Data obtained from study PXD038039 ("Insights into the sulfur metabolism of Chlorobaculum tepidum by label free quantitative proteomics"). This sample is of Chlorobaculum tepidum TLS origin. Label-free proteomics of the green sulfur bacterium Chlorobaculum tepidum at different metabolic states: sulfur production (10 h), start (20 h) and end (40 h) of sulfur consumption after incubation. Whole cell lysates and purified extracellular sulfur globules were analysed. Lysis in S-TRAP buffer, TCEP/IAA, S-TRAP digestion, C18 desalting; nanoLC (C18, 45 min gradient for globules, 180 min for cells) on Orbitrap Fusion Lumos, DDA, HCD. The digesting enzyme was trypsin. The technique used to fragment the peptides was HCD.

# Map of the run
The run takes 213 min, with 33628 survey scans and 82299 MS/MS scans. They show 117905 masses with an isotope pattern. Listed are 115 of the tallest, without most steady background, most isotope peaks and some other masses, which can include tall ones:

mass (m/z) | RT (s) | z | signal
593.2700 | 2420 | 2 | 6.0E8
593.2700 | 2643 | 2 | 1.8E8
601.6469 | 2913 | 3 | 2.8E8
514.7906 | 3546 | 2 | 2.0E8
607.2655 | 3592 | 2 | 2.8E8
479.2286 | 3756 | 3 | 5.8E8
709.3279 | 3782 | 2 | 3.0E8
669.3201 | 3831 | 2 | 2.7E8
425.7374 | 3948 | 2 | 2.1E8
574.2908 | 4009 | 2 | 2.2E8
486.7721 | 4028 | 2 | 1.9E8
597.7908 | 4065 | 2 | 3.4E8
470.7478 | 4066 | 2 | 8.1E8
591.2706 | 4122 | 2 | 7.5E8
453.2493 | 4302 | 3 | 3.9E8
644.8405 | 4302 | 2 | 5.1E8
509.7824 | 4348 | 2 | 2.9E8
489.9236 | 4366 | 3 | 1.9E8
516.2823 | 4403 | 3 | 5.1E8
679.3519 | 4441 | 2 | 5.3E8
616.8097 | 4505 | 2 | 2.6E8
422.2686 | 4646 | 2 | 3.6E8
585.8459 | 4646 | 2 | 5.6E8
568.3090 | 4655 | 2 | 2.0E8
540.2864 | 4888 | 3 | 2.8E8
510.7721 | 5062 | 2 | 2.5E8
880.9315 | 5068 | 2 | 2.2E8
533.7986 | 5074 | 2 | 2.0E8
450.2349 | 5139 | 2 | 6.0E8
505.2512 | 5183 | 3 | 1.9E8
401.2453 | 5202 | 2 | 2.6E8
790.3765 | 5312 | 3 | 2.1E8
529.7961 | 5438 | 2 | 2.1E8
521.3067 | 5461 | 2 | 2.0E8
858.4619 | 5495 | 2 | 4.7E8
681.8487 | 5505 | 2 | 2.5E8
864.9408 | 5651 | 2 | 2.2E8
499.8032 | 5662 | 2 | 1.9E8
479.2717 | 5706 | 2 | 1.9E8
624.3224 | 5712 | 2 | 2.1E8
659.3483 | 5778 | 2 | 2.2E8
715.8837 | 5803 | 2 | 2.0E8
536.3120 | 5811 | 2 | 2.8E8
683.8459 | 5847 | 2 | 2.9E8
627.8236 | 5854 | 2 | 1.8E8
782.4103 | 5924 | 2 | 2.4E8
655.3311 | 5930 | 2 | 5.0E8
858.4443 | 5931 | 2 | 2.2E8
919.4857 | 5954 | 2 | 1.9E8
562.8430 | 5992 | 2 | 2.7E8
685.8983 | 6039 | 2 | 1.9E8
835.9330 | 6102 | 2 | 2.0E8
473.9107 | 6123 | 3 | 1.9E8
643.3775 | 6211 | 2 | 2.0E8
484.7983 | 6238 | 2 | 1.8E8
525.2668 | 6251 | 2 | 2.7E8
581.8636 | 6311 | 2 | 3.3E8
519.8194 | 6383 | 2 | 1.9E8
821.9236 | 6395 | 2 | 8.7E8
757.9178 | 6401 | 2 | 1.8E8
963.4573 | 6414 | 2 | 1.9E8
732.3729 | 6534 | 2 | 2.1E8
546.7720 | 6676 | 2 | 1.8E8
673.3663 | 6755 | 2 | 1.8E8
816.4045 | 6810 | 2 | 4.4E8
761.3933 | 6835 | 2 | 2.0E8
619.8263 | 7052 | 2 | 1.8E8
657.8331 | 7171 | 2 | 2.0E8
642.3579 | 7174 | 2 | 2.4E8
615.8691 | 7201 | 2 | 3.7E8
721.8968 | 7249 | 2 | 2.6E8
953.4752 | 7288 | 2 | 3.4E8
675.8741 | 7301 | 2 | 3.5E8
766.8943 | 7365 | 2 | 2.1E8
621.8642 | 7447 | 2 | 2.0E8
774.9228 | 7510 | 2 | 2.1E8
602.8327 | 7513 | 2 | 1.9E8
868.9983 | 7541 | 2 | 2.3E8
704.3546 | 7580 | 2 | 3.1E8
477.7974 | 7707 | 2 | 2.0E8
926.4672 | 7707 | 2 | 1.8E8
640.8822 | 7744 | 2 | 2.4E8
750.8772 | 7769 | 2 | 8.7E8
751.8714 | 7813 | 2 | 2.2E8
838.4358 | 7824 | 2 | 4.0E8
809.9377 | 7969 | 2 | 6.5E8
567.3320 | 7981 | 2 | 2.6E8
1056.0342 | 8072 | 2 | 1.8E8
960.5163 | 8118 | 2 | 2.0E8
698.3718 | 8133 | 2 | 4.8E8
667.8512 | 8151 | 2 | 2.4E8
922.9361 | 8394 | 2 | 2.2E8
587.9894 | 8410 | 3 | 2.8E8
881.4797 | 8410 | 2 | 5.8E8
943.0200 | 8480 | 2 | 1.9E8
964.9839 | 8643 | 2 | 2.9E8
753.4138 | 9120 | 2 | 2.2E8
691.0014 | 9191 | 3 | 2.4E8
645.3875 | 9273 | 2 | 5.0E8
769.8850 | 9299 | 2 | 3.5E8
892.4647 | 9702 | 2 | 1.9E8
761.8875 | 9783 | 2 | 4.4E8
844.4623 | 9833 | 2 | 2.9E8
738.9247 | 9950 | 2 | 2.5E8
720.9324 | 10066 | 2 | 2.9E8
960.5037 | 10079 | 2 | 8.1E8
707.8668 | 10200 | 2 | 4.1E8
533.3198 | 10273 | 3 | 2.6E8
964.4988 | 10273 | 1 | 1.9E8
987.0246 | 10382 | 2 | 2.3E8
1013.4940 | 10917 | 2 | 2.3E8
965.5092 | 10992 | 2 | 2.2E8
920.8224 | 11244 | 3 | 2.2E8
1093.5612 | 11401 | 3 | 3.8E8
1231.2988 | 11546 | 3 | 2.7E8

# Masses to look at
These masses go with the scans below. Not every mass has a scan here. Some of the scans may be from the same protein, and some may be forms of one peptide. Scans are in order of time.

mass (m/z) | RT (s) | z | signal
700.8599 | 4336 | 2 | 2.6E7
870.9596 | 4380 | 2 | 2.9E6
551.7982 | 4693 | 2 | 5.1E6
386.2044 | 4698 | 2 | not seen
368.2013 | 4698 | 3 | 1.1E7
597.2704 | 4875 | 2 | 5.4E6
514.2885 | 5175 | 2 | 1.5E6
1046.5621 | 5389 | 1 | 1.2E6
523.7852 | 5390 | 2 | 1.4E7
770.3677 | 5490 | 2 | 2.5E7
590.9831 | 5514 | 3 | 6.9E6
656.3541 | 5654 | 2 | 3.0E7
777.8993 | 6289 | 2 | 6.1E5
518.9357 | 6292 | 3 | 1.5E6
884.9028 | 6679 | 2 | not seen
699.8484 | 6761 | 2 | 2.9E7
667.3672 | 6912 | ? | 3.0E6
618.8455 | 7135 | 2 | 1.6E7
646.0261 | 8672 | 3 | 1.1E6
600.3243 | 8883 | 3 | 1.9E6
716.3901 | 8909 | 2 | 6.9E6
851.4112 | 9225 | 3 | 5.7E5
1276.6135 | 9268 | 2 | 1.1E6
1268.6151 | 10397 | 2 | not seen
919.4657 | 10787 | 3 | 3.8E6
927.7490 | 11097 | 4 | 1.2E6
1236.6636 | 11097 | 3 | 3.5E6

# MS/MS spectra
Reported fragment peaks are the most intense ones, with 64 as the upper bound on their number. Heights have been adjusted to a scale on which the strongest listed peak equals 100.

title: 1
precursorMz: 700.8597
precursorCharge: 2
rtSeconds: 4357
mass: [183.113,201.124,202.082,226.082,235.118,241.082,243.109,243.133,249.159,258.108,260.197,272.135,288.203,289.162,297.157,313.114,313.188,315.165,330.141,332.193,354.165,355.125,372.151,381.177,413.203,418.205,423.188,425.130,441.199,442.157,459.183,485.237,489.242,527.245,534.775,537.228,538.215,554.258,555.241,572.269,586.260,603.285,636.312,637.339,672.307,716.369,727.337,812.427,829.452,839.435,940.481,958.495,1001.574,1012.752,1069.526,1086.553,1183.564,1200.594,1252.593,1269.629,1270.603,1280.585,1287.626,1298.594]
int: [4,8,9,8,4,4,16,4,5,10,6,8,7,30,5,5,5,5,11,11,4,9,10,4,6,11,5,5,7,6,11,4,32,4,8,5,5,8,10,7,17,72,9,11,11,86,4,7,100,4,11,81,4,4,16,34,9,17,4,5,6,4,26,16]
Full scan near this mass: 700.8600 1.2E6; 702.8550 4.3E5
ID: ISNQELLNAENR, 99%
Interpreted peaks: 289.162 = y2, 418.205 = y3, 489.242 = y4, 603.285 = y5, 716.369 = y6, 829.452 = y7, 958.495 = y8, 1086.553 = y9, 1200.594 = y10, 1287.626 = y11, 201.124 = b2, 315.165 = b3, 572.269 = b5, 272.135 = y2-17, 586.260 = y5-17, 812.427 = y7-17, 940.481 = y8-18, 1069.526 = y9-17, 534.775 = y9-18^2, 1183.564 = y10-17, 1269.629 = y11-18, 1270.603 = y11-17, 183.113 = b2-18, 297.157 = b3-18, 554.258 = b5-18, 555.241 = b5-17, 202.082 = int SN, 243.109 = int NQ, 243.133 = int EL, 258.108 = int QE, 330.141 = int SNQ, 372.151 = int NQE, 459.183 = int SNQE, 485.237 = int NQEL

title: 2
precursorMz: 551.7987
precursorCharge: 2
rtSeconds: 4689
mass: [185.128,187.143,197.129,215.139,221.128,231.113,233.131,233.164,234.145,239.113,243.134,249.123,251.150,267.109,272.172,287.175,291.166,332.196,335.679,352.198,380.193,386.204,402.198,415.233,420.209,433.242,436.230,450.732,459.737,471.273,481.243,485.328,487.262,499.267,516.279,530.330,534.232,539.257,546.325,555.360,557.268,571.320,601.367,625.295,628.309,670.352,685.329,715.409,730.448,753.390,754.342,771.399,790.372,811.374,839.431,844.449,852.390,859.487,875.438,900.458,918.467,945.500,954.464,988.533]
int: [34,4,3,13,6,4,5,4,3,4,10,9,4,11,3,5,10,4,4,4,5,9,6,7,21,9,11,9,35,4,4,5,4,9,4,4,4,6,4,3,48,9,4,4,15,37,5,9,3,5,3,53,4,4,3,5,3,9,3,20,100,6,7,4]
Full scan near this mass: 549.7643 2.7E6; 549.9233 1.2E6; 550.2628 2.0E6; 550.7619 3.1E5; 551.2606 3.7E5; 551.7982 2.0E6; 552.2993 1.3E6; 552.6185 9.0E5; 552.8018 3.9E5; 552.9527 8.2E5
ID: AIFTIHEGSK, 99%
Interpreted peaks: 234.145 = y2, 291.166 = y3, 420.209 = y4, 557.268 = y5, 670.352 = y6, 335.679 = y6^2, 771.399 = y7, 386.204 = y7^2, 918.467 = y8, 459.737 = y8^2, 516.279 = y9^2, 185.128 = b2, 332.196 = b3, 433.242 = b4, 546.325 = b5, 402.198 = y4-18, 539.257 = y5-18, 753.390 = y7-18, 900.458 = y8-18, 450.732 = y8-18^2, 415.233 = b4-18, 187.143 = int TI-28, 197.129 = int TI-18, 215.139 = int TI, 221.128 = int FT-28, 231.113 = int FT-18, 239.113 = int HE-28, 249.123 = int FT, 251.150 = int IH, 267.109 = int HE, 352.198 = int TIH, 380.193 = int IHE, 481.243 = int TIHE, 499.267 = int FTIH

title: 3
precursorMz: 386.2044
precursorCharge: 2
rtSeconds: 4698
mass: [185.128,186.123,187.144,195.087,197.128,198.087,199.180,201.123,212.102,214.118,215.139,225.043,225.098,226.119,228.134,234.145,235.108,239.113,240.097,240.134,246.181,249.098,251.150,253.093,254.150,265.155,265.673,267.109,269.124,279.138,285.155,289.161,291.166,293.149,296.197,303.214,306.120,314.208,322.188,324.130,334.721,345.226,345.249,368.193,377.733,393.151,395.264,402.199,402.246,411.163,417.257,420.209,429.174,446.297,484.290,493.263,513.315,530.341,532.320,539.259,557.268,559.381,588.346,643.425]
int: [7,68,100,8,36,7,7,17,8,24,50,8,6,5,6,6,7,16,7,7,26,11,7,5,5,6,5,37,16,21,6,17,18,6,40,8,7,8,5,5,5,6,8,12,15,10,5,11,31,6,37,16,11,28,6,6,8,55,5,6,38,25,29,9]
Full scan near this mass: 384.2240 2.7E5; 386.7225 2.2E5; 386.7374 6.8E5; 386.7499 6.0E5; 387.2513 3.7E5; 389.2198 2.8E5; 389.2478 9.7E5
Compared with scan 2, the neutral mass is about 331.19 Da lighter. Shared peaks include scan 2's y2, y3, y4 and y5. Moved by the same mass: scan 2's b5 to 215.139 (b2 here).
ID: TIHEGSK, 95%
Interpreted peaks: 234.145 = y2, 291.166 = y3, 420.209 = y4, 557.268 = y5, 279.138 = y5^2, 215.139 = b2, 402.199 = y4-18, 539.259 = y5-18, 197.128 = b2-18, 187.144 = a2, 306.120 = int HEG-18, 324.130 = int HEG, 411.163 = int HEGS

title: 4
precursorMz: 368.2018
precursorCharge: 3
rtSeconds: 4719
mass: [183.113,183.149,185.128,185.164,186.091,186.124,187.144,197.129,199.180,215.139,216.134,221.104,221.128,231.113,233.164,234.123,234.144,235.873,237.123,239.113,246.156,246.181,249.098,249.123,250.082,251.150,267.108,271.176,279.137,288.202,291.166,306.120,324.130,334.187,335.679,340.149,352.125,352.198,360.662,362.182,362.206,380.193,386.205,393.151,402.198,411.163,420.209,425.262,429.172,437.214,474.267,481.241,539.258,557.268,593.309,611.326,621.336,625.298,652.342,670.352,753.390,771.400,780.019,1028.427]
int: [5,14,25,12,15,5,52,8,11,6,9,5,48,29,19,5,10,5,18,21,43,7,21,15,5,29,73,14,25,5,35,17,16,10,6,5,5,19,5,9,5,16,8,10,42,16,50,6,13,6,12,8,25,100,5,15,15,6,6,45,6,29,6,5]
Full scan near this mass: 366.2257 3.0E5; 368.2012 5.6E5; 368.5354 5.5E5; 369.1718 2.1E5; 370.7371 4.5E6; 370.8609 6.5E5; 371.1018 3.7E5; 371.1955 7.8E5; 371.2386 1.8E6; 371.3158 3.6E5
Same neutral mass as scan 2, at another charge. The peaks in common include scan 2's y2, y3, y4, y5, y6, y6^2, y7 and y7^2.
ID: AIFTIHEGSK, 99%
Interpreted peaks: 234.144 = y2, 291.166 = y3, 420.209 = y4, 557.268 = y5, 279.137 = y5^2, 670.352 = y6, 335.679 = y6^2, 771.400 = y7, 386.205 = y7^2, 185.128 = b2, 216.134 = y2-18, 402.198 = y4-18, 539.258 = y5-18, 652.342 = y6-18, 753.390 = y7-18, 306.120 = int HEG-18, 324.130 = int HEG, 334.187 = int TIH-18, 352.198 = int TIH, 362.182 = int IHE-18, 362.206 = int IFT, 380.193 = int IHE, 411.163 = int HEGS, 437.214 = int IHEG, 481.241 = int TIHE

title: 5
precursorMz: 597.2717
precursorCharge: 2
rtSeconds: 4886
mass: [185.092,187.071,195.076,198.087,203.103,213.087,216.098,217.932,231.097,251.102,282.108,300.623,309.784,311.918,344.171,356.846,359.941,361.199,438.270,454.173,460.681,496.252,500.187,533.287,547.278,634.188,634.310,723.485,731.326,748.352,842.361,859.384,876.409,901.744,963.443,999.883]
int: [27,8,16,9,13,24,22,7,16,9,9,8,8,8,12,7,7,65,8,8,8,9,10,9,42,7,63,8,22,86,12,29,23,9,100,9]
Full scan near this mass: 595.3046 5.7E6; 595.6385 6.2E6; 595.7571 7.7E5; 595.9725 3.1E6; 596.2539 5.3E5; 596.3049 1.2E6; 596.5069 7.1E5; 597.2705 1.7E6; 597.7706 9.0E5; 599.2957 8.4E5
ID: ETSQNSWWR, 99%
Interpreted peaks: 361.199 = y2, 547.278 = y3, 634.310 = y4, 748.352 = y5, 876.409 = y6, 963.443 = y7, 231.097 = b2, 344.171 = y2-17, 731.326 = y5-17, 859.384 = y6-17, 213.087 = b2-18, 203.103 = a2, 198.087 = int SQ-18, 216.098 = int SQ

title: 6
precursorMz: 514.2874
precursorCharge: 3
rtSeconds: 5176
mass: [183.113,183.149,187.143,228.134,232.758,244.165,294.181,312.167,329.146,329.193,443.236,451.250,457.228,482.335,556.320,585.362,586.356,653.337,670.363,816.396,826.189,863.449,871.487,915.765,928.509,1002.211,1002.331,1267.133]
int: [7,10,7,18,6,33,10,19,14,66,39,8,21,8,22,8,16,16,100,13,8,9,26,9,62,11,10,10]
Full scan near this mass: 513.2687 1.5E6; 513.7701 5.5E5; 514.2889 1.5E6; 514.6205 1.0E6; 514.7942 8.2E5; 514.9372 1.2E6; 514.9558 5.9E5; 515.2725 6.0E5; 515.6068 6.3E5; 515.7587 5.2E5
ID: TKELLNTANLNPGR, 90%
Interpreted peaks: 329.193 = y3, 443.236 = y4, 556.320 = y5, 670.363 = y6, 585.362 = b5, 871.487 = b8, 312.167 = y3-17, 653.337 = y6-17, 228.134 = int LN

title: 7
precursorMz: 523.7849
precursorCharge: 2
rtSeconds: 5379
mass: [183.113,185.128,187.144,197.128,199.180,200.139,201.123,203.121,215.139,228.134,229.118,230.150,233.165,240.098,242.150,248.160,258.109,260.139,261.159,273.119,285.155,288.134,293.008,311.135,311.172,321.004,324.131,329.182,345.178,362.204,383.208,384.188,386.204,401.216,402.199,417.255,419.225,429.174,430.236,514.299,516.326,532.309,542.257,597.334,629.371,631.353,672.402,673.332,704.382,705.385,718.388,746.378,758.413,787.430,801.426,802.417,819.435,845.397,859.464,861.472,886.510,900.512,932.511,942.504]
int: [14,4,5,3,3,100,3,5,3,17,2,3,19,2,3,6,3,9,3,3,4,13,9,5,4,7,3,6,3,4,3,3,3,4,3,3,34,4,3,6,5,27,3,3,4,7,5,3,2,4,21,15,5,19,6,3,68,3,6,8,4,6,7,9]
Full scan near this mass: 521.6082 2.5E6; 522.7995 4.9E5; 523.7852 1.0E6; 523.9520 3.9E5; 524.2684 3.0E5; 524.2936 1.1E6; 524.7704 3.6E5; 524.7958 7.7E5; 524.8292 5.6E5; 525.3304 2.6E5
ID: NITWIGNTK, 99%
Interpreted peaks: 248.160 = y2, 362.204 = y3, 419.225 = y4, 532.309 = y5, 718.388 = y6, 819.435 = y7, 932.511 = y8, 228.134 = b2, 329.182 = b3, 230.150 = y2-18, 345.178 = y3-17, 401.216 = y4-18, 402.199 = y4-17, 514.299 = y5-18, 801.426 = y7-18, 311.172 = b3-18, 200.139 = a2, 187.144 = int IT-28, 197.128 = int IT-18, 215.139 = int IT, 260.139 = int TW-28, 273.119 = int GNT, 285.155 = int IGN, 288.134 = int TW, 386.204 = int IGNT

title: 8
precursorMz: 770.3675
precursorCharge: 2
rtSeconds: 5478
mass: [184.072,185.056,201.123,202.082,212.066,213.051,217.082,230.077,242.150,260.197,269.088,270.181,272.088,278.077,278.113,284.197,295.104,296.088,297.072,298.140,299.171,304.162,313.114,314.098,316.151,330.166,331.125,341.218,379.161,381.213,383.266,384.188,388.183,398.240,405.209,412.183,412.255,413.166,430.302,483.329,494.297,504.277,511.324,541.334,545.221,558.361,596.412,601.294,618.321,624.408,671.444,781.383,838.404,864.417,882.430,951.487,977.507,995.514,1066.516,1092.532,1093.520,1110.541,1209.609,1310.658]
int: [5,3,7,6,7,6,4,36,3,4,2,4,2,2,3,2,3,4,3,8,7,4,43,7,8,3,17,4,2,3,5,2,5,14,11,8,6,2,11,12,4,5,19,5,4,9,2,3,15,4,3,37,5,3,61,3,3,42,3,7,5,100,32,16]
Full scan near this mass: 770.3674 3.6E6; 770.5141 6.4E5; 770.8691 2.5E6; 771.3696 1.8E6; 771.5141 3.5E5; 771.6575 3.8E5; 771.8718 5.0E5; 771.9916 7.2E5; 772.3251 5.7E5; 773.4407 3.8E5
ID: NDTVDLTYNVTER, 99%
Interpreted peaks: 304.162 = y2, 405.209 = y3, 504.277 = y4, 618.321 = y5, 781.383 = y6, 882.430 = y7, 995.514 = y8, 1110.541 = y9, 1209.609 = y10, 1310.658 = y11, 230.077 = b2, 331.125 = b3, 545.221 = b5, 388.183 = y3-17, 601.294 = y5-17, 864.417 = y7-18, 977.507 = y8-18, 1092.532 = y9-18, 1093.520 = y9-17, 212.066 = b2-18, 213.051 = b2-17, 313.114 = b3-18, 314.098 = b3-17, 412.183 = b4-18, 413.166 = b4-17, 202.082 = a2, 201.123 = int TV, 217.082 = int DT, 278.113 = int YN, 298.140 = int DTV-18, 316.151 = int DTV, 330.166 = int DLT, 379.161 = int TYN

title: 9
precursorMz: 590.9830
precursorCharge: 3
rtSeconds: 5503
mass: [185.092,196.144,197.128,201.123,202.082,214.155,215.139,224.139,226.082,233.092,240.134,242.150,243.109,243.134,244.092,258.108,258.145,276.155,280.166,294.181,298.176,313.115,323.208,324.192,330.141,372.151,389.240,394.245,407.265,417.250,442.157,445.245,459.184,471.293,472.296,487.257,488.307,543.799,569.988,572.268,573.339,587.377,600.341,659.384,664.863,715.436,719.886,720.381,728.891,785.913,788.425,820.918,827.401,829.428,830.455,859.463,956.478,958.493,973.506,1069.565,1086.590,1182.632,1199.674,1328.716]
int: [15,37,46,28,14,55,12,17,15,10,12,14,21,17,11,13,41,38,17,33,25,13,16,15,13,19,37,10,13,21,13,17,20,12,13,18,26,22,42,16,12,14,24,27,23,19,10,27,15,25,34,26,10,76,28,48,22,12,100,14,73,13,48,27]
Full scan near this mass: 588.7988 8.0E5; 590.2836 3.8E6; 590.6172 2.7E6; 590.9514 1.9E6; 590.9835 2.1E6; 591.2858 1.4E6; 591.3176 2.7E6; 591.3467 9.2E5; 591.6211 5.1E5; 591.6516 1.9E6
Relative to scan 1, this peptide measures about 370.22 Da heavier. Recurring here: scan 1's b2 and b5. Shifted by that mass: that scan's y2 to 659.384 (y5 here), y3 to 788.425 (y6 here), y4 to 859.463 (y7 here), y5 to 973.506 (y8 here), y6 to 1086.590 (y9 here).
ID: ISNQELLNAENRIEK, 99%
Interpreted peaks: 276.155 = y2, 389.240 = y3, 659.384 = y5, 788.425 = y6, 859.463 = y7, 973.506 = y8, 487.257 = y8^2, 1086.590 = y9, 543.799 = y9^2, 1199.674 = y10, 600.341 = y10^2, 1328.716 = y11, 664.863 = y11^2, 728.891 = y12^2, 785.913 = y13^2, 829.428 = y14^2, 201.123 = b2, 572.268 = b5, 258.145 = y2-18, 956.478 = y8-17, 1069.565 = y9-17, 719.886 = y12-18^2, 720.381 = y12-17^2, 820.918 = y14-17^2, 202.082 = int SN, 215.139 = int EL-28, 226.082 = int EN-18, 243.109 = int NQ, 243.134 = int EL, 244.092 = int EN, 258.108 = int QE, 330.141 = int SNQ, 372.151 = int NQE, 459.184 = int SNQE

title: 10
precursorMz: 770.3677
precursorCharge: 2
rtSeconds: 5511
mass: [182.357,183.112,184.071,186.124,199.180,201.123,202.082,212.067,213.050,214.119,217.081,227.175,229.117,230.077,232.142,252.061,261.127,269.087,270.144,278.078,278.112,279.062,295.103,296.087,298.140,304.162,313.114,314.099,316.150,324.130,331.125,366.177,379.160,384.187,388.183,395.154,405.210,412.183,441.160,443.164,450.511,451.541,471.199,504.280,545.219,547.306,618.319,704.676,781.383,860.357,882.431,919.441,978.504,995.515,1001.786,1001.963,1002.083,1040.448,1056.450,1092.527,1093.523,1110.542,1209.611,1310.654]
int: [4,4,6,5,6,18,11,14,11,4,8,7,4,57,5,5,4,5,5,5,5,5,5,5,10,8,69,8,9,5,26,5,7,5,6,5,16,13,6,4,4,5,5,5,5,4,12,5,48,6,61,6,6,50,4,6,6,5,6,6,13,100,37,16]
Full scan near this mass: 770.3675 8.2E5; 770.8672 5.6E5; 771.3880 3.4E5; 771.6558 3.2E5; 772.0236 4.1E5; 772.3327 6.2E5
The same precursor as scan 8. The peaks in common include that scan's y4, y5, y6, y7, y8, y9, y10 and y11.
ID: NDTVDLTYNVTER, 99%
Interpreted peaks: 304.162 = y2, 405.210 = y3, 504.280 = y4, 618.319 = y5, 781.383 = y6, 882.431 = y7, 995.515 = y8, 1110.542 = y9, 1209.611 = y10, 1310.654 = y11, 230.077 = b2, 331.125 = b3, 545.219 = b5, 388.183 = y3-17, 1092.527 = y9-18, 1093.523 = y9-17, 212.067 = b2-18, 213.050 = b2-17, 313.114 = b3-18, 314.099 = b3-17, 412.183 = b4-18, 202.082 = a2, 183.112 = int TV-18, 186.124 = int NV-28, 201.123 = int TV, 214.119 = int NV, 217.081 = int DT, 229.117 = int DL, 278.112 = int YN, 298.140 = int DTV-18, 316.150 = int DTV, 379.160 = int TYN

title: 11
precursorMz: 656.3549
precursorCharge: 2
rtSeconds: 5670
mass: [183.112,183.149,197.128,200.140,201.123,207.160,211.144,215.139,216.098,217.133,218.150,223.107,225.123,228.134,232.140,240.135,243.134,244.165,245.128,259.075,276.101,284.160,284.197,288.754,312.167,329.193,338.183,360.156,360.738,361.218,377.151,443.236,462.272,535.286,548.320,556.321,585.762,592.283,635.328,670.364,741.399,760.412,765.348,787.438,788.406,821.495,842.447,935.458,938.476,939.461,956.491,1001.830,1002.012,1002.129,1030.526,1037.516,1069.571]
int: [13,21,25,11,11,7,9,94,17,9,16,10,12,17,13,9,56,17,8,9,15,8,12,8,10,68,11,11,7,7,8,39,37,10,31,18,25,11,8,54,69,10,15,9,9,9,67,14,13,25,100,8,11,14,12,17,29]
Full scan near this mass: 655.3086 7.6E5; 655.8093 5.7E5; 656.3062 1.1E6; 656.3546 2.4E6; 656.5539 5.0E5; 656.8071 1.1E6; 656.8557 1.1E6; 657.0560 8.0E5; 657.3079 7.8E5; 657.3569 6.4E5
Relative to scan 6, this peptide measures about 229.15 Da lighter. The peaks in common include that scan's y3, y4, y5 and y6.
ID: ELLNTANLNPGR, 99%
Interpreted peaks: 232.140 = y2, 329.193 = y3, 443.236 = y4, 556.321 = y5, 670.364 = y6, 741.399 = y7, 842.447 = y8, 956.491 = y9, 1069.571 = y10, 535.286 = y10^2, 243.134 = b2, 312.167 = y3-17, 938.476 = y9-18, 939.461 = y9-17, 225.123 = b2-18, 215.139 = a2, 200.140 = int LN-28, 216.098 = int NT, 228.134 = int LN
Apparently also in the isolation window: SGYQRPVIEGGQM[+15.9949]PIYR (3+, m/z 656.33): 338.183 = y2, 548.320 = y4, 592.283 = b5, 788.406 = b7, 1030.526 = b9

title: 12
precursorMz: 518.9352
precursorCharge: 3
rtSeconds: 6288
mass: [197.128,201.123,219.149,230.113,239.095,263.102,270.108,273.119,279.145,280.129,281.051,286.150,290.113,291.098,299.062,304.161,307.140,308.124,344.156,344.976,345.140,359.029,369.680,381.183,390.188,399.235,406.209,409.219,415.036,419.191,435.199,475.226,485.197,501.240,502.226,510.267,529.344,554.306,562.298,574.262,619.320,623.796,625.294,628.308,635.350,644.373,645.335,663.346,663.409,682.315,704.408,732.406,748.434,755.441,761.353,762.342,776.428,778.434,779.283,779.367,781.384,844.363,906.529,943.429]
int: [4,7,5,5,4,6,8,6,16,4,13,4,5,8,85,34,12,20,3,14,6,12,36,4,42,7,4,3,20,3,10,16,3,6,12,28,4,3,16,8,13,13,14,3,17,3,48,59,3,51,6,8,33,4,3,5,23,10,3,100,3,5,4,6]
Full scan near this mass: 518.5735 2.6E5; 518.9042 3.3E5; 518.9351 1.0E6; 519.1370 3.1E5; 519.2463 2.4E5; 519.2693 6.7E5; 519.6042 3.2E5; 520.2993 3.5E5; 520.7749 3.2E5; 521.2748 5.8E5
ID: RELYTIPGDTFSR, 99%
Interpreted peaks: 409.219 = y3, 510.267 = y4, 625.294 = y5, 682.315 = y6, 779.367 = y7, 390.188 = y7^2, 286.150 = b2, 399.235 = b3, 562.298 = b4, 663.346 = b5, 776.428 = b6, 761.353 = y7-18, 762.342 = y7-17, 381.183 = y7-18^2, 645.335 = b5-18, 635.350 = a5, 748.434 = a6, 270.108 = int PGD

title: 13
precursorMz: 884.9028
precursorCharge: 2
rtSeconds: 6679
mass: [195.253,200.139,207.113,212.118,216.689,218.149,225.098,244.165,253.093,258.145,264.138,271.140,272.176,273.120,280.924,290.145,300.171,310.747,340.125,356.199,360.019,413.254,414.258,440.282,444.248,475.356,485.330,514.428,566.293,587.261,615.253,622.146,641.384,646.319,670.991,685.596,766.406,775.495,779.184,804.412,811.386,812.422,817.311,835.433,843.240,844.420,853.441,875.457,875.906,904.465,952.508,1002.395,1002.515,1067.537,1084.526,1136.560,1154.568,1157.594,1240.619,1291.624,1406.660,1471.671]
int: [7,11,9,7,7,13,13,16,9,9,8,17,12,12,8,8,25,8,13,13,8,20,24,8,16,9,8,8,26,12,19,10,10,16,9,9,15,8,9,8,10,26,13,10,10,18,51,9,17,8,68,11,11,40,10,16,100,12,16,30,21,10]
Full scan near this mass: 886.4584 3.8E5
ID: FSQDHSDVSSLYLDR, 90%
Interpreted peaks: 290.145 = y2, 566.293 = y4, 766.406 = y6, 853.441 = y7, 952.508 = y8, 1067.537 = y9, 1154.568 = y10, 1291.624 = y11, 646.319 = y11^2, 1406.660 = y12, 615.253 = b5, 817.311 = b7, 273.120 = y2-17, 835.433 = y7-18, 1136.560 = y10-18, 207.113 = a2, 587.261 = a5, 875.906 = precursor-18^2, 225.098 = int HS, 253.093 = int DH, 340.125 = int DHS

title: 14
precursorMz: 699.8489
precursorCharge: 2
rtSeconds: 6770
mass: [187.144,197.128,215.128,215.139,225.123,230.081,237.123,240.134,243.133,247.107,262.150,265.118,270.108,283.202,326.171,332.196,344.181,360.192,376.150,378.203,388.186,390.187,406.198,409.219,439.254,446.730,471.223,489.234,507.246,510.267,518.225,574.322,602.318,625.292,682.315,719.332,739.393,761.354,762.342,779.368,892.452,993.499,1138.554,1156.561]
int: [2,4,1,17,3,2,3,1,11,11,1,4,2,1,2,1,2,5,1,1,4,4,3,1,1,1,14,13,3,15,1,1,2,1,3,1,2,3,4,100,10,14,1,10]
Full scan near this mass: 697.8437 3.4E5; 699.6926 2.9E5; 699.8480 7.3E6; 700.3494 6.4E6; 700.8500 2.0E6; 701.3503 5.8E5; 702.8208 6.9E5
Compared with scan 12, this peptide measures about 156.10 Da lighter. The peaks in common include scan 12's y3, y4, y5, y6, y7 and y7^2. Moved by the same mass: that scan's b3 to 243.133 (b2 here), b4 to 406.198 (b3 here), b5 to 507.246 (b4 here).
ID: ELYTIPGDTFSR, 99%
Interpreted peaks: 262.150 = y2, 409.219 = y3, 510.267 = y4, 625.292 = y5, 682.315 = y6, 779.368 = y7, 390.187 = y7^2, 892.452 = y8, 446.730 = y8^2, 993.499 = y9, 1156.561 = y10, 243.133 = b2, 406.198 = b3, 507.246 = b4, 761.354 = y7-18, 762.342 = y7-17, 1138.554 = y10-18, 225.123 = b2-18, 388.186 = b3-18, 489.234 = b4-18, 602.318 = b5-18, 215.139 = a2, 378.203 = a3, 237.123 = int YT-28, 247.107 = int YT-18, 265.118 = int YT, 270.108 = int PGD, 518.225 = int PGDTF

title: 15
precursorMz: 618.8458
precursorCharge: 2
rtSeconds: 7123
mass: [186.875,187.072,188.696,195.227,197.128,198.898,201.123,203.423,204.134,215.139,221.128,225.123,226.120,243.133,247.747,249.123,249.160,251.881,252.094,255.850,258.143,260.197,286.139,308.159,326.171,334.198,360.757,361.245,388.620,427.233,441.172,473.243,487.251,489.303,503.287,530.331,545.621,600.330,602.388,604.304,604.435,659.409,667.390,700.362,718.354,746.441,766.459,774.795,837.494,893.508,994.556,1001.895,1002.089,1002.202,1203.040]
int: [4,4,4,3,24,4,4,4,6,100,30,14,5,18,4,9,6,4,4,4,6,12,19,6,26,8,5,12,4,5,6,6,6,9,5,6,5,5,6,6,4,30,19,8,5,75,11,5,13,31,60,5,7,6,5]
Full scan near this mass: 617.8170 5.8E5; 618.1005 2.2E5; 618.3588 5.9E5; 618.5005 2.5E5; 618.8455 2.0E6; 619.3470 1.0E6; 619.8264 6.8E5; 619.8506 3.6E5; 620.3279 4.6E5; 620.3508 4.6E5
ID: EITFSGLQTIK, 99%
Interpreted peaks: 260.197 = y2, 361.245 = y3, 489.303 = y4, 602.388 = y5, 659.409 = y6, 746.441 = y7, 893.508 = y8, 994.556 = y9, 243.133 = b2, 225.123 = b2-18, 326.171 = b3-18, 473.243 = b4-18, 215.139 = a2, 221.128 = int TF-28, 249.123 = int TF, 258.143 = int SGL

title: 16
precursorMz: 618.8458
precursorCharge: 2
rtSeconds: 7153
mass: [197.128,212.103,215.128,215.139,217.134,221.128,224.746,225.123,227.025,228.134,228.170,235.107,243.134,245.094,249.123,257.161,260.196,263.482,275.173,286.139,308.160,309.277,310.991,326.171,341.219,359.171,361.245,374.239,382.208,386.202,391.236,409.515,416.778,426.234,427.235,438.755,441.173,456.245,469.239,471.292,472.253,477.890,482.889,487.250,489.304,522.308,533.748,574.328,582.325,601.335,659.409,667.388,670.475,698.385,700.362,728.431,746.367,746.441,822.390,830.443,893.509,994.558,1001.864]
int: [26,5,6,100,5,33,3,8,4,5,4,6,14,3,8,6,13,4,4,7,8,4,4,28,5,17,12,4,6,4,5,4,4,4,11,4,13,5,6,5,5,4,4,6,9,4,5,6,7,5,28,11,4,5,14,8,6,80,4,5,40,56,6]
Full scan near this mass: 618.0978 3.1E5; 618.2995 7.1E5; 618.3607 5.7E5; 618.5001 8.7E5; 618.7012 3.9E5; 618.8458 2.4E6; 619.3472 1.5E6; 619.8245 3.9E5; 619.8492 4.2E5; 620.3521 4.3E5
Same precursor as scan 15. The peaks in common include that scan's b2, y2, y3, y4, y6, y7, y8 and y9.
ID: EITFSGLQTIK, 99%
Interpreted peaks: 260.196 = y2, 361.245 = y3, 489.304 = y4, 659.409 = y6, 746.441 = y7, 893.509 = y8, 994.558 = y9, 243.134 = b2, 471.292 = y4-18, 728.431 = y7-18, 225.123 = b2-18, 326.171 = b3-18, 215.139 = a2, 221.128 = int TF-28, 235.107 = int FS, 249.123 = int TF, 386.202 = int SGLQ

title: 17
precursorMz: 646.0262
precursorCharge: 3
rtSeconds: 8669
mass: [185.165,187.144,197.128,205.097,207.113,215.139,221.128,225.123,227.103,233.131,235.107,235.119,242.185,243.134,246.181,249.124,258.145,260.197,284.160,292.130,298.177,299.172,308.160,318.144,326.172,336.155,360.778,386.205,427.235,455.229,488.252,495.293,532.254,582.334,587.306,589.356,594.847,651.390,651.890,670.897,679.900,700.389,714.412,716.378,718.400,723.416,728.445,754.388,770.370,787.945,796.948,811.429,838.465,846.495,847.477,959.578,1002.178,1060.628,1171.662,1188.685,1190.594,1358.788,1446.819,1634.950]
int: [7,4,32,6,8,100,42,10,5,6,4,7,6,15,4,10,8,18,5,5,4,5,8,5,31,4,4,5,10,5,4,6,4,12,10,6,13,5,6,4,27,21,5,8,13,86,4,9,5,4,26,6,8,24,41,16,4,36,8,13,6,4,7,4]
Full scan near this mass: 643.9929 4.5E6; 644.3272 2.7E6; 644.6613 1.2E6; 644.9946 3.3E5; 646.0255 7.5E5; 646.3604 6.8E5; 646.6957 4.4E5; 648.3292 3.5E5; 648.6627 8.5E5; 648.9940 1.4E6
Relative to scan 15, the neutral mass is about 699.38 Da heavier. Recurring here: scan 15's b2 and y2. Shifted by that mass: that scan's y3 to 1060.628 (y9 here), y4 to 1188.685 (y10 here), y6 to 1358.788 (y12 here).
ID: EITFSGLQTIKESELLK, 99%
Interpreted peaks: 260.197 = y2, 187.144 = y3^2, 589.356 = y5, 718.400 = y6, 846.495 = y7, 959.578 = y8, 1060.628 = y9, 1188.685 = y10, 594.847 = y10^2, 651.390 = y11^2, 1358.788 = y12, 679.900 = y12^2, 723.416 = y13^2, 796.948 = y14^2, 847.477 = y15^2, 243.134 = b2, 242.185 = y2-18, 700.389 = y6-18, 1171.662 = y10-17, 670.897 = y12-18^2, 714.412 = y13-18^2, 787.945 = y14-18^2, 838.465 = y15-18^2, 225.123 = b2-18, 326.172 = b3-18, 215.139 = a2, 207.113 = int FS-28, 221.128 = int TF-28, 235.107 = int FS, 249.124 = int TF, 258.145 = int KE, 292.130 = int FSG, 299.172 = int GLQ, 318.144 = int TFS-18, 336.155 = int TFS, 386.205 = int SGLQ, 651.890 = y11^2 isotope

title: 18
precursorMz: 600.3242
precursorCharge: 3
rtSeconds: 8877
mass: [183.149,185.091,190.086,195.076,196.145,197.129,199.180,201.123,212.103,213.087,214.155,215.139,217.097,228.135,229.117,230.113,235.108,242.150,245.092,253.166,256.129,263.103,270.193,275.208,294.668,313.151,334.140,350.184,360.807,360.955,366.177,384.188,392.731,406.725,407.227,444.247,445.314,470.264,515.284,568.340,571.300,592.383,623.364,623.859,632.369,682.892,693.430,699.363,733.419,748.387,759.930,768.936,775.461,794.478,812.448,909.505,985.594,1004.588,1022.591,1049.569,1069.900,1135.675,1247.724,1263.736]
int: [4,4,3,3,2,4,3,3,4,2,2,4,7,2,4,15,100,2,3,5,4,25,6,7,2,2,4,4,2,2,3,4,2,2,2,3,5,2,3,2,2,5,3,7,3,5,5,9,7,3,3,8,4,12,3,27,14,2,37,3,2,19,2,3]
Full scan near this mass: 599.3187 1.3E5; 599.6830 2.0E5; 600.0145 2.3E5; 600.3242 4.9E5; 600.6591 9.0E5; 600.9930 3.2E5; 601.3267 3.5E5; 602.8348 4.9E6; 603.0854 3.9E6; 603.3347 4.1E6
ID: DFATTQILDTTFGIKK, 99%
Interpreted peaks: 275.208 = y2, 445.314 = y4, 592.383 = y5, 693.430 = y6, 794.478 = y7, 909.505 = y8, 1022.591 = y9, 1135.675 = y10, 568.340 = y10^2, 1263.736 = y11, 632.369 = y11^2, 682.892 = y12^2, 733.419 = y13^2, 768.936 = y14^2, 263.103 = b2, 334.140 = b3, 1004.588 = y9-18, 623.364 = y11-18^2, 623.859 = y11-17^2, 759.930 = y14-18^2, 245.092 = b2-18, 235.108 = a2, 201.123 = int LD-28, 212.103 = int TQ-18, 214.155 = int QI-28, 229.117 = int LD, 230.113 = int TQ, 242.150 = int QI, 444.247 = int TTQI, 470.264 = int QILD
Apparently also in the isolation window: LRPGM[+15.9949]QIPLSELVTVK (3+, m/z 599.68): 270.193 = b2, 571.300 = b5, 699.363 = b6, 775.461 = y7, 812.448 = b7, 985.594 = y9

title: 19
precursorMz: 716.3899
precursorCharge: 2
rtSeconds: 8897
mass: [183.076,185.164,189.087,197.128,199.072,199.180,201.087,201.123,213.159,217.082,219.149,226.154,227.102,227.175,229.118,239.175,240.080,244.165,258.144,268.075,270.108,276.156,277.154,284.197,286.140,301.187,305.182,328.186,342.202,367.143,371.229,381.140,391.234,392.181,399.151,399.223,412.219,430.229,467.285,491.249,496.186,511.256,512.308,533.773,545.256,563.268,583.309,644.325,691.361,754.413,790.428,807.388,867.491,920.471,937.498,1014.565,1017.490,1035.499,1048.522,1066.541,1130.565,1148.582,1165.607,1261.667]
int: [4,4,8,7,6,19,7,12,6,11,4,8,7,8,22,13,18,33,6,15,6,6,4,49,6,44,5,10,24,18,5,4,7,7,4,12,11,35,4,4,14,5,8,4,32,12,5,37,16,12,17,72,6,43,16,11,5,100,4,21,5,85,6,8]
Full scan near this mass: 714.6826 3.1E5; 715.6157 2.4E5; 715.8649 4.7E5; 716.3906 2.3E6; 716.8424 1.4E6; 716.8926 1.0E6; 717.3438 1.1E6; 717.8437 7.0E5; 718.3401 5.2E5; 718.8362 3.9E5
ID: GLILDIYVDEGPK, 99%
Interpreted peaks: 244.165 = y2, 301.187 = y3, 430.229 = y4, 545.256 = y5, 644.325 = y6, 807.388 = y7, 920.471 = y8, 1035.499 = y9, 1148.582 = y10, 1261.667 = y11, 284.197 = b3, 512.308 = b5, 226.154 = y2-18, 412.219 = y4-18, 1017.490 = y9-18, 1130.565 = y10-18, 199.180 = int LI-28, 201.123 = int LD-28, 227.175 = int LI, 229.118 = int LD, 277.154 = int IY, 342.202 = int ILD, 392.181 = int DIY, 399.151 = int DEGP, 491.249 = int DIYV

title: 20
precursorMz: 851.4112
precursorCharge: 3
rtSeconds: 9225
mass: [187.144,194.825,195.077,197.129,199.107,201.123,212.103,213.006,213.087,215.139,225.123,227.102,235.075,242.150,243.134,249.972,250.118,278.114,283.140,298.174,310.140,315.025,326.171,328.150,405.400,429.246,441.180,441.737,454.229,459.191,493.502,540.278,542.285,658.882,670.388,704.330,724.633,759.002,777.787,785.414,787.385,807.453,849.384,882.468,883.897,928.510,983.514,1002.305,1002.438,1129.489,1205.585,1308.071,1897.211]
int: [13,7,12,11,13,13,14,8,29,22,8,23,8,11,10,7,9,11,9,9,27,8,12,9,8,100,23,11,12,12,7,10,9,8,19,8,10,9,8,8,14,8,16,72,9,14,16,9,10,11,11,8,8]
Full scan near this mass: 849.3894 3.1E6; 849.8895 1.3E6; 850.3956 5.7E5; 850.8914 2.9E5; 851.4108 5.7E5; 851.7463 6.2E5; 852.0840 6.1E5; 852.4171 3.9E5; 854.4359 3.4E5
ID: ELSM[+15.9949]LNYFDPETLTPDIQPNAK, 90%
Interpreted peaks: 429.246 = y4, 670.388 = y6, 785.414 = y7, 882.468 = y8, 441.737 = y8^2, 983.514 = y9, 243.134 = b2, 704.330 = b6, 1129.489 = b9, 201.123 = y2-17, 540.278 = y5-17, 225.123 = b2-18, 459.191 = b4-18, 849.384 = b7-18, 215.139 = a2, 199.107 = int TP, 212.103 = int PN, 213.087 = int DP, 227.102 = int PE, 235.075 = int SM[+15.9949], 242.150 = int IQ, 250.118 = int NY-28, 278.114 = int NY, 283.140 = int PNA, 310.140 = int PET-18, 326.171 = int PDI, 328.150 = int PET, 454.229 = int PDIQ, 542.285 = int PETLT

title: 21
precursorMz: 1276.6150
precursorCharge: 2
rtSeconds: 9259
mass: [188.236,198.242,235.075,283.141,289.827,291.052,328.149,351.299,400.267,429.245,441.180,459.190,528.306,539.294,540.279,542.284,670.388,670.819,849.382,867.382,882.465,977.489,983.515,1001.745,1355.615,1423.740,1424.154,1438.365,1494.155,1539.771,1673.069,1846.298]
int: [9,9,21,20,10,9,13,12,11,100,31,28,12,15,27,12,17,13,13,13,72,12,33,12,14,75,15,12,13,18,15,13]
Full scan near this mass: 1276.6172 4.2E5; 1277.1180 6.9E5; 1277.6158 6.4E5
The same neutral mass as scan 20, in a different charge state. Shared peaks include scan 20's y4, y6, y8 and y9.
ID: ELSM[+15.9949]LNYFDPETLTPDIQPNAK, 90%
Interpreted peaks: 429.245 = y4, 670.388 = y6, 882.465 = y8, 983.515 = y9, 1423.740 = y13, 540.279 = y5-17, 459.190 = b4-18, 849.382 = b7-18, 235.075 = int SM[+15.9949], 283.141 = int PNA, 328.149 = int PET, 542.284 = int PETLT

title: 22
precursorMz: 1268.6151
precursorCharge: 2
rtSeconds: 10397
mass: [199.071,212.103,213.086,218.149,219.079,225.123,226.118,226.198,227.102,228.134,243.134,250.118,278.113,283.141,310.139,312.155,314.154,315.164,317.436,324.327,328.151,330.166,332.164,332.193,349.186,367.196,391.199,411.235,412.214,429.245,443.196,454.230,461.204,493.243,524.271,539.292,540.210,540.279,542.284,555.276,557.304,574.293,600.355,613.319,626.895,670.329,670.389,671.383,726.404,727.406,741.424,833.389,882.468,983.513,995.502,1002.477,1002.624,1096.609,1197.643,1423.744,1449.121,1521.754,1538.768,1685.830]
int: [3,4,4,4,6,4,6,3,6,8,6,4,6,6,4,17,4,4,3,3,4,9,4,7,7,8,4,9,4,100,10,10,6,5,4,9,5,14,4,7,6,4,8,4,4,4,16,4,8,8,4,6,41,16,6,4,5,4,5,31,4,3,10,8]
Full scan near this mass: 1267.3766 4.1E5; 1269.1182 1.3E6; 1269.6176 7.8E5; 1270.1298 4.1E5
Compared with scan 20, the neutral mass is about 16.00 Da lighter. The peaks in common include scan 20's b2, y4, y6, y8 and y9.
ID: ELSMLNYFDPETLTPDIQPNAK, 99%
Interpreted peaks: 218.149 = y2, 332.193 = y3, 429.245 = y4, 557.304 = y5, 670.389 = y6, 882.468 = y8, 983.513 = y9, 1096.609 = y10, 1197.643 = y11, 1423.744 = y13, 1538.768 = y14, 1685.830 = y15, 243.134 = b2, 330.166 = b3, 461.204 = b4, 574.293 = b5, 315.164 = y3-17, 411.235 = y4-18, 412.214 = y4-17, 540.279 = y5-17, 1521.754 = y14-17, 225.123 = b2-18, 312.155 = b3-18, 443.196 = b4-18, 670.329 = b6-18, 833.389 = b7-18, 212.103 = int PN, 213.086 = int DP, 219.079 = int SM, 226.118 = int QP, 227.102 = int PE, 228.134 = int LN, 250.118 = int NY-28, 278.113 = int NY, 283.141 = int PNA, 310.139 = int PET-18, 314.154 = int LSM-18, 328.151 = int PET, 332.164 = int LSM, 391.199 = int LNY, 454.230 = int PDIQ, 540.210 = int NYFD, 542.284 = int PETLT

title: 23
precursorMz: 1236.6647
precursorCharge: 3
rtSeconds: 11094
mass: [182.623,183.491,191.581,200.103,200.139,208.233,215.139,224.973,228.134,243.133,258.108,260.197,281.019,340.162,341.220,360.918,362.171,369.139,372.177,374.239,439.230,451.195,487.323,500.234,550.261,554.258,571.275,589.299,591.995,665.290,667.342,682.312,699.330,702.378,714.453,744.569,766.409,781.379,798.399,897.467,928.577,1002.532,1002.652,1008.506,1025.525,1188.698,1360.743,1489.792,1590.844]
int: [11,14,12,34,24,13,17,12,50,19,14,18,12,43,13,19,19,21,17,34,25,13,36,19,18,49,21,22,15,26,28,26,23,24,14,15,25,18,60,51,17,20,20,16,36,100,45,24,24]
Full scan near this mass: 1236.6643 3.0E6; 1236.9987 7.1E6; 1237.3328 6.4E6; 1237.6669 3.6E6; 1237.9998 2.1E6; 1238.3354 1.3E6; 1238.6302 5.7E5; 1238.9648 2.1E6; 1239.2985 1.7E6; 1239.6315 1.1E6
ID: AQLEEQVVQPNQVDLVITLTEGDPYTLNIINIK, 90%
Interpreted peaks: 260.197 = y2, 374.239 = y3, 487.323 = y4, 714.453 = y6, 928.577 = y8, 1188.698 = y10, 1360.743 = y12, 1489.792 = y13, 1590.844 = y14, 200.103 = b2, 571.275 = b5, 699.330 = b6, 798.399 = b7, 897.467 = b8, 1025.525 = b9, 781.379 = b7-17, 1008.506 = b9-17, 200.139 = int QV-28, 215.139 = int IT, 228.134 = int QV, 243.133 = int LE, 258.108 = int EQ, 340.162 = int QPN, 341.220 = int LNI, 362.171 = int PYT, 372.177 = int LEE, 439.230 = int VQPN, 500.234 = int QLEE, 554.258 = int PNQVD, 589.299 = int PYTLN, 667.342 = int PNQVDL, 702.378 = int PYTLNI

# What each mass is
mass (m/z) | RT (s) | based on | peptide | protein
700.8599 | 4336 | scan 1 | ISNQELLNAENR | Outer membrane protein assembly factor BamA (Q8KFQ6)
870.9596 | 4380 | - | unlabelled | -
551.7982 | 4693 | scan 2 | AIFTIHEGSK | Outer membrane protein assembly factor BamA (Q8KFQ6)
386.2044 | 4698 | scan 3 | TIHEGSK | Outer membrane protein assembly factor BamA (Q8KFQ6)
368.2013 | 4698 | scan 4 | AIFTIHEGSK | Outer membrane protein assembly factor BamA (Q8KFQ6)
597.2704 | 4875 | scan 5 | ETSQNSWWR | Outer membrane protein assembly factor BamA (Q8KFQ6)
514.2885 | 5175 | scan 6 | TKELLNTANLNPGR | Outer membrane protein assembly factor BamA (Q8KFQ6)
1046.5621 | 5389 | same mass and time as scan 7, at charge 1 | NITWIGNTK | Outer membrane protein assembly factor BamA (Q8KFQ6)
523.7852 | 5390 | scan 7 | NITWIGNTK | Outer membrane protein assembly factor BamA (Q8KFQ6)
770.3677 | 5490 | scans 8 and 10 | NDTVDLTYNVTER | Outer membrane protein assembly factor BamA (Q8KFQ6)
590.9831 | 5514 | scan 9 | ISNQELLNAENRIEK | Outer membrane protein assembly factor BamA (Q8KFQ6)
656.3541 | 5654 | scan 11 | ELLNTANLNPGR | Outer membrane protein assembly factor BamA (Q8KFQ6)
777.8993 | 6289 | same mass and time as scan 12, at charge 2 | RELYTIPGDTFSR | Outer membrane protein assembly factor BamA (Q8KFQ6)
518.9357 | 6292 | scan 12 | RELYTIPGDTFSR | Outer membrane protein assembly factor BamA (Q8KFQ6)
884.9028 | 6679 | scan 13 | FSQDHSDVSSLYLDR | Outer membrane protein assembly factor BamA (Q8KFQ6)
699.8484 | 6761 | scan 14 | ELYTIPGDTFSR | Outer membrane protein assembly factor BamA (Q8KFQ6)
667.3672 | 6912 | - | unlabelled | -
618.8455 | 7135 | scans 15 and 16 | EITFSGLQTIK | Outer membrane protein assembly factor BamA (Q8KFQ6)
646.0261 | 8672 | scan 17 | EITFSGLQTIKESELLK | Outer membrane protein assembly factor BamA (Q8KFQ6)
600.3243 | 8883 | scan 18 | DFATTQILDTTFGIKK | Outer membrane protein assembly factor BamA (Q8KFQ6)
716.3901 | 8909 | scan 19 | GLILDIYVDEGPK | Outer membrane protein assembly factor BamA (Q8KFQ6)
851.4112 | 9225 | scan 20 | ELSM[+15.9949]LNYFDPETLTPDIQPNAK | Outer membrane protein assembly factor BamA (Q8KFQ6)
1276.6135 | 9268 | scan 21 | ELSM[+15.9949]LNYFDPETLTPDIQPNAK | Outer membrane protein assembly factor BamA (Q8KFQ6)
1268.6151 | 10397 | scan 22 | ELSMLNYFDPETLTPDIQPNAK | Outer membrane protein assembly factor BamA (Q8KFQ6)
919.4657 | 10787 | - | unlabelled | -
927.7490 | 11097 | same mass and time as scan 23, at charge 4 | AQLEEQVVQPNQVDLVITLTEGDPYTLNIINIK | Outer membrane protein assembly factor BamA (Q8KFQ6)
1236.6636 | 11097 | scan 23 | AQLEEQVVQPNQVDLVITLTEGDPYTLNIINIK | Outer membrane protein assembly factor BamA (Q8KFQ6)

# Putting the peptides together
- Scans 1, 2, 3, 4, 5, 6, 7, 8, 9, 10, 11, 12, 13, 14, 15, 16, 17, 18, 19, 20, 21, 22 and 23: 18 peptides of Outer membrane protein assembly factor BamA (CT0266, Q8KFQ6). These scans cover residues 61-77, 147-160, 162-176, 202-211, 236-244, 291-303, 308-332, 347-361, 368-400, 412-424 and 433-467 of its 836 residues.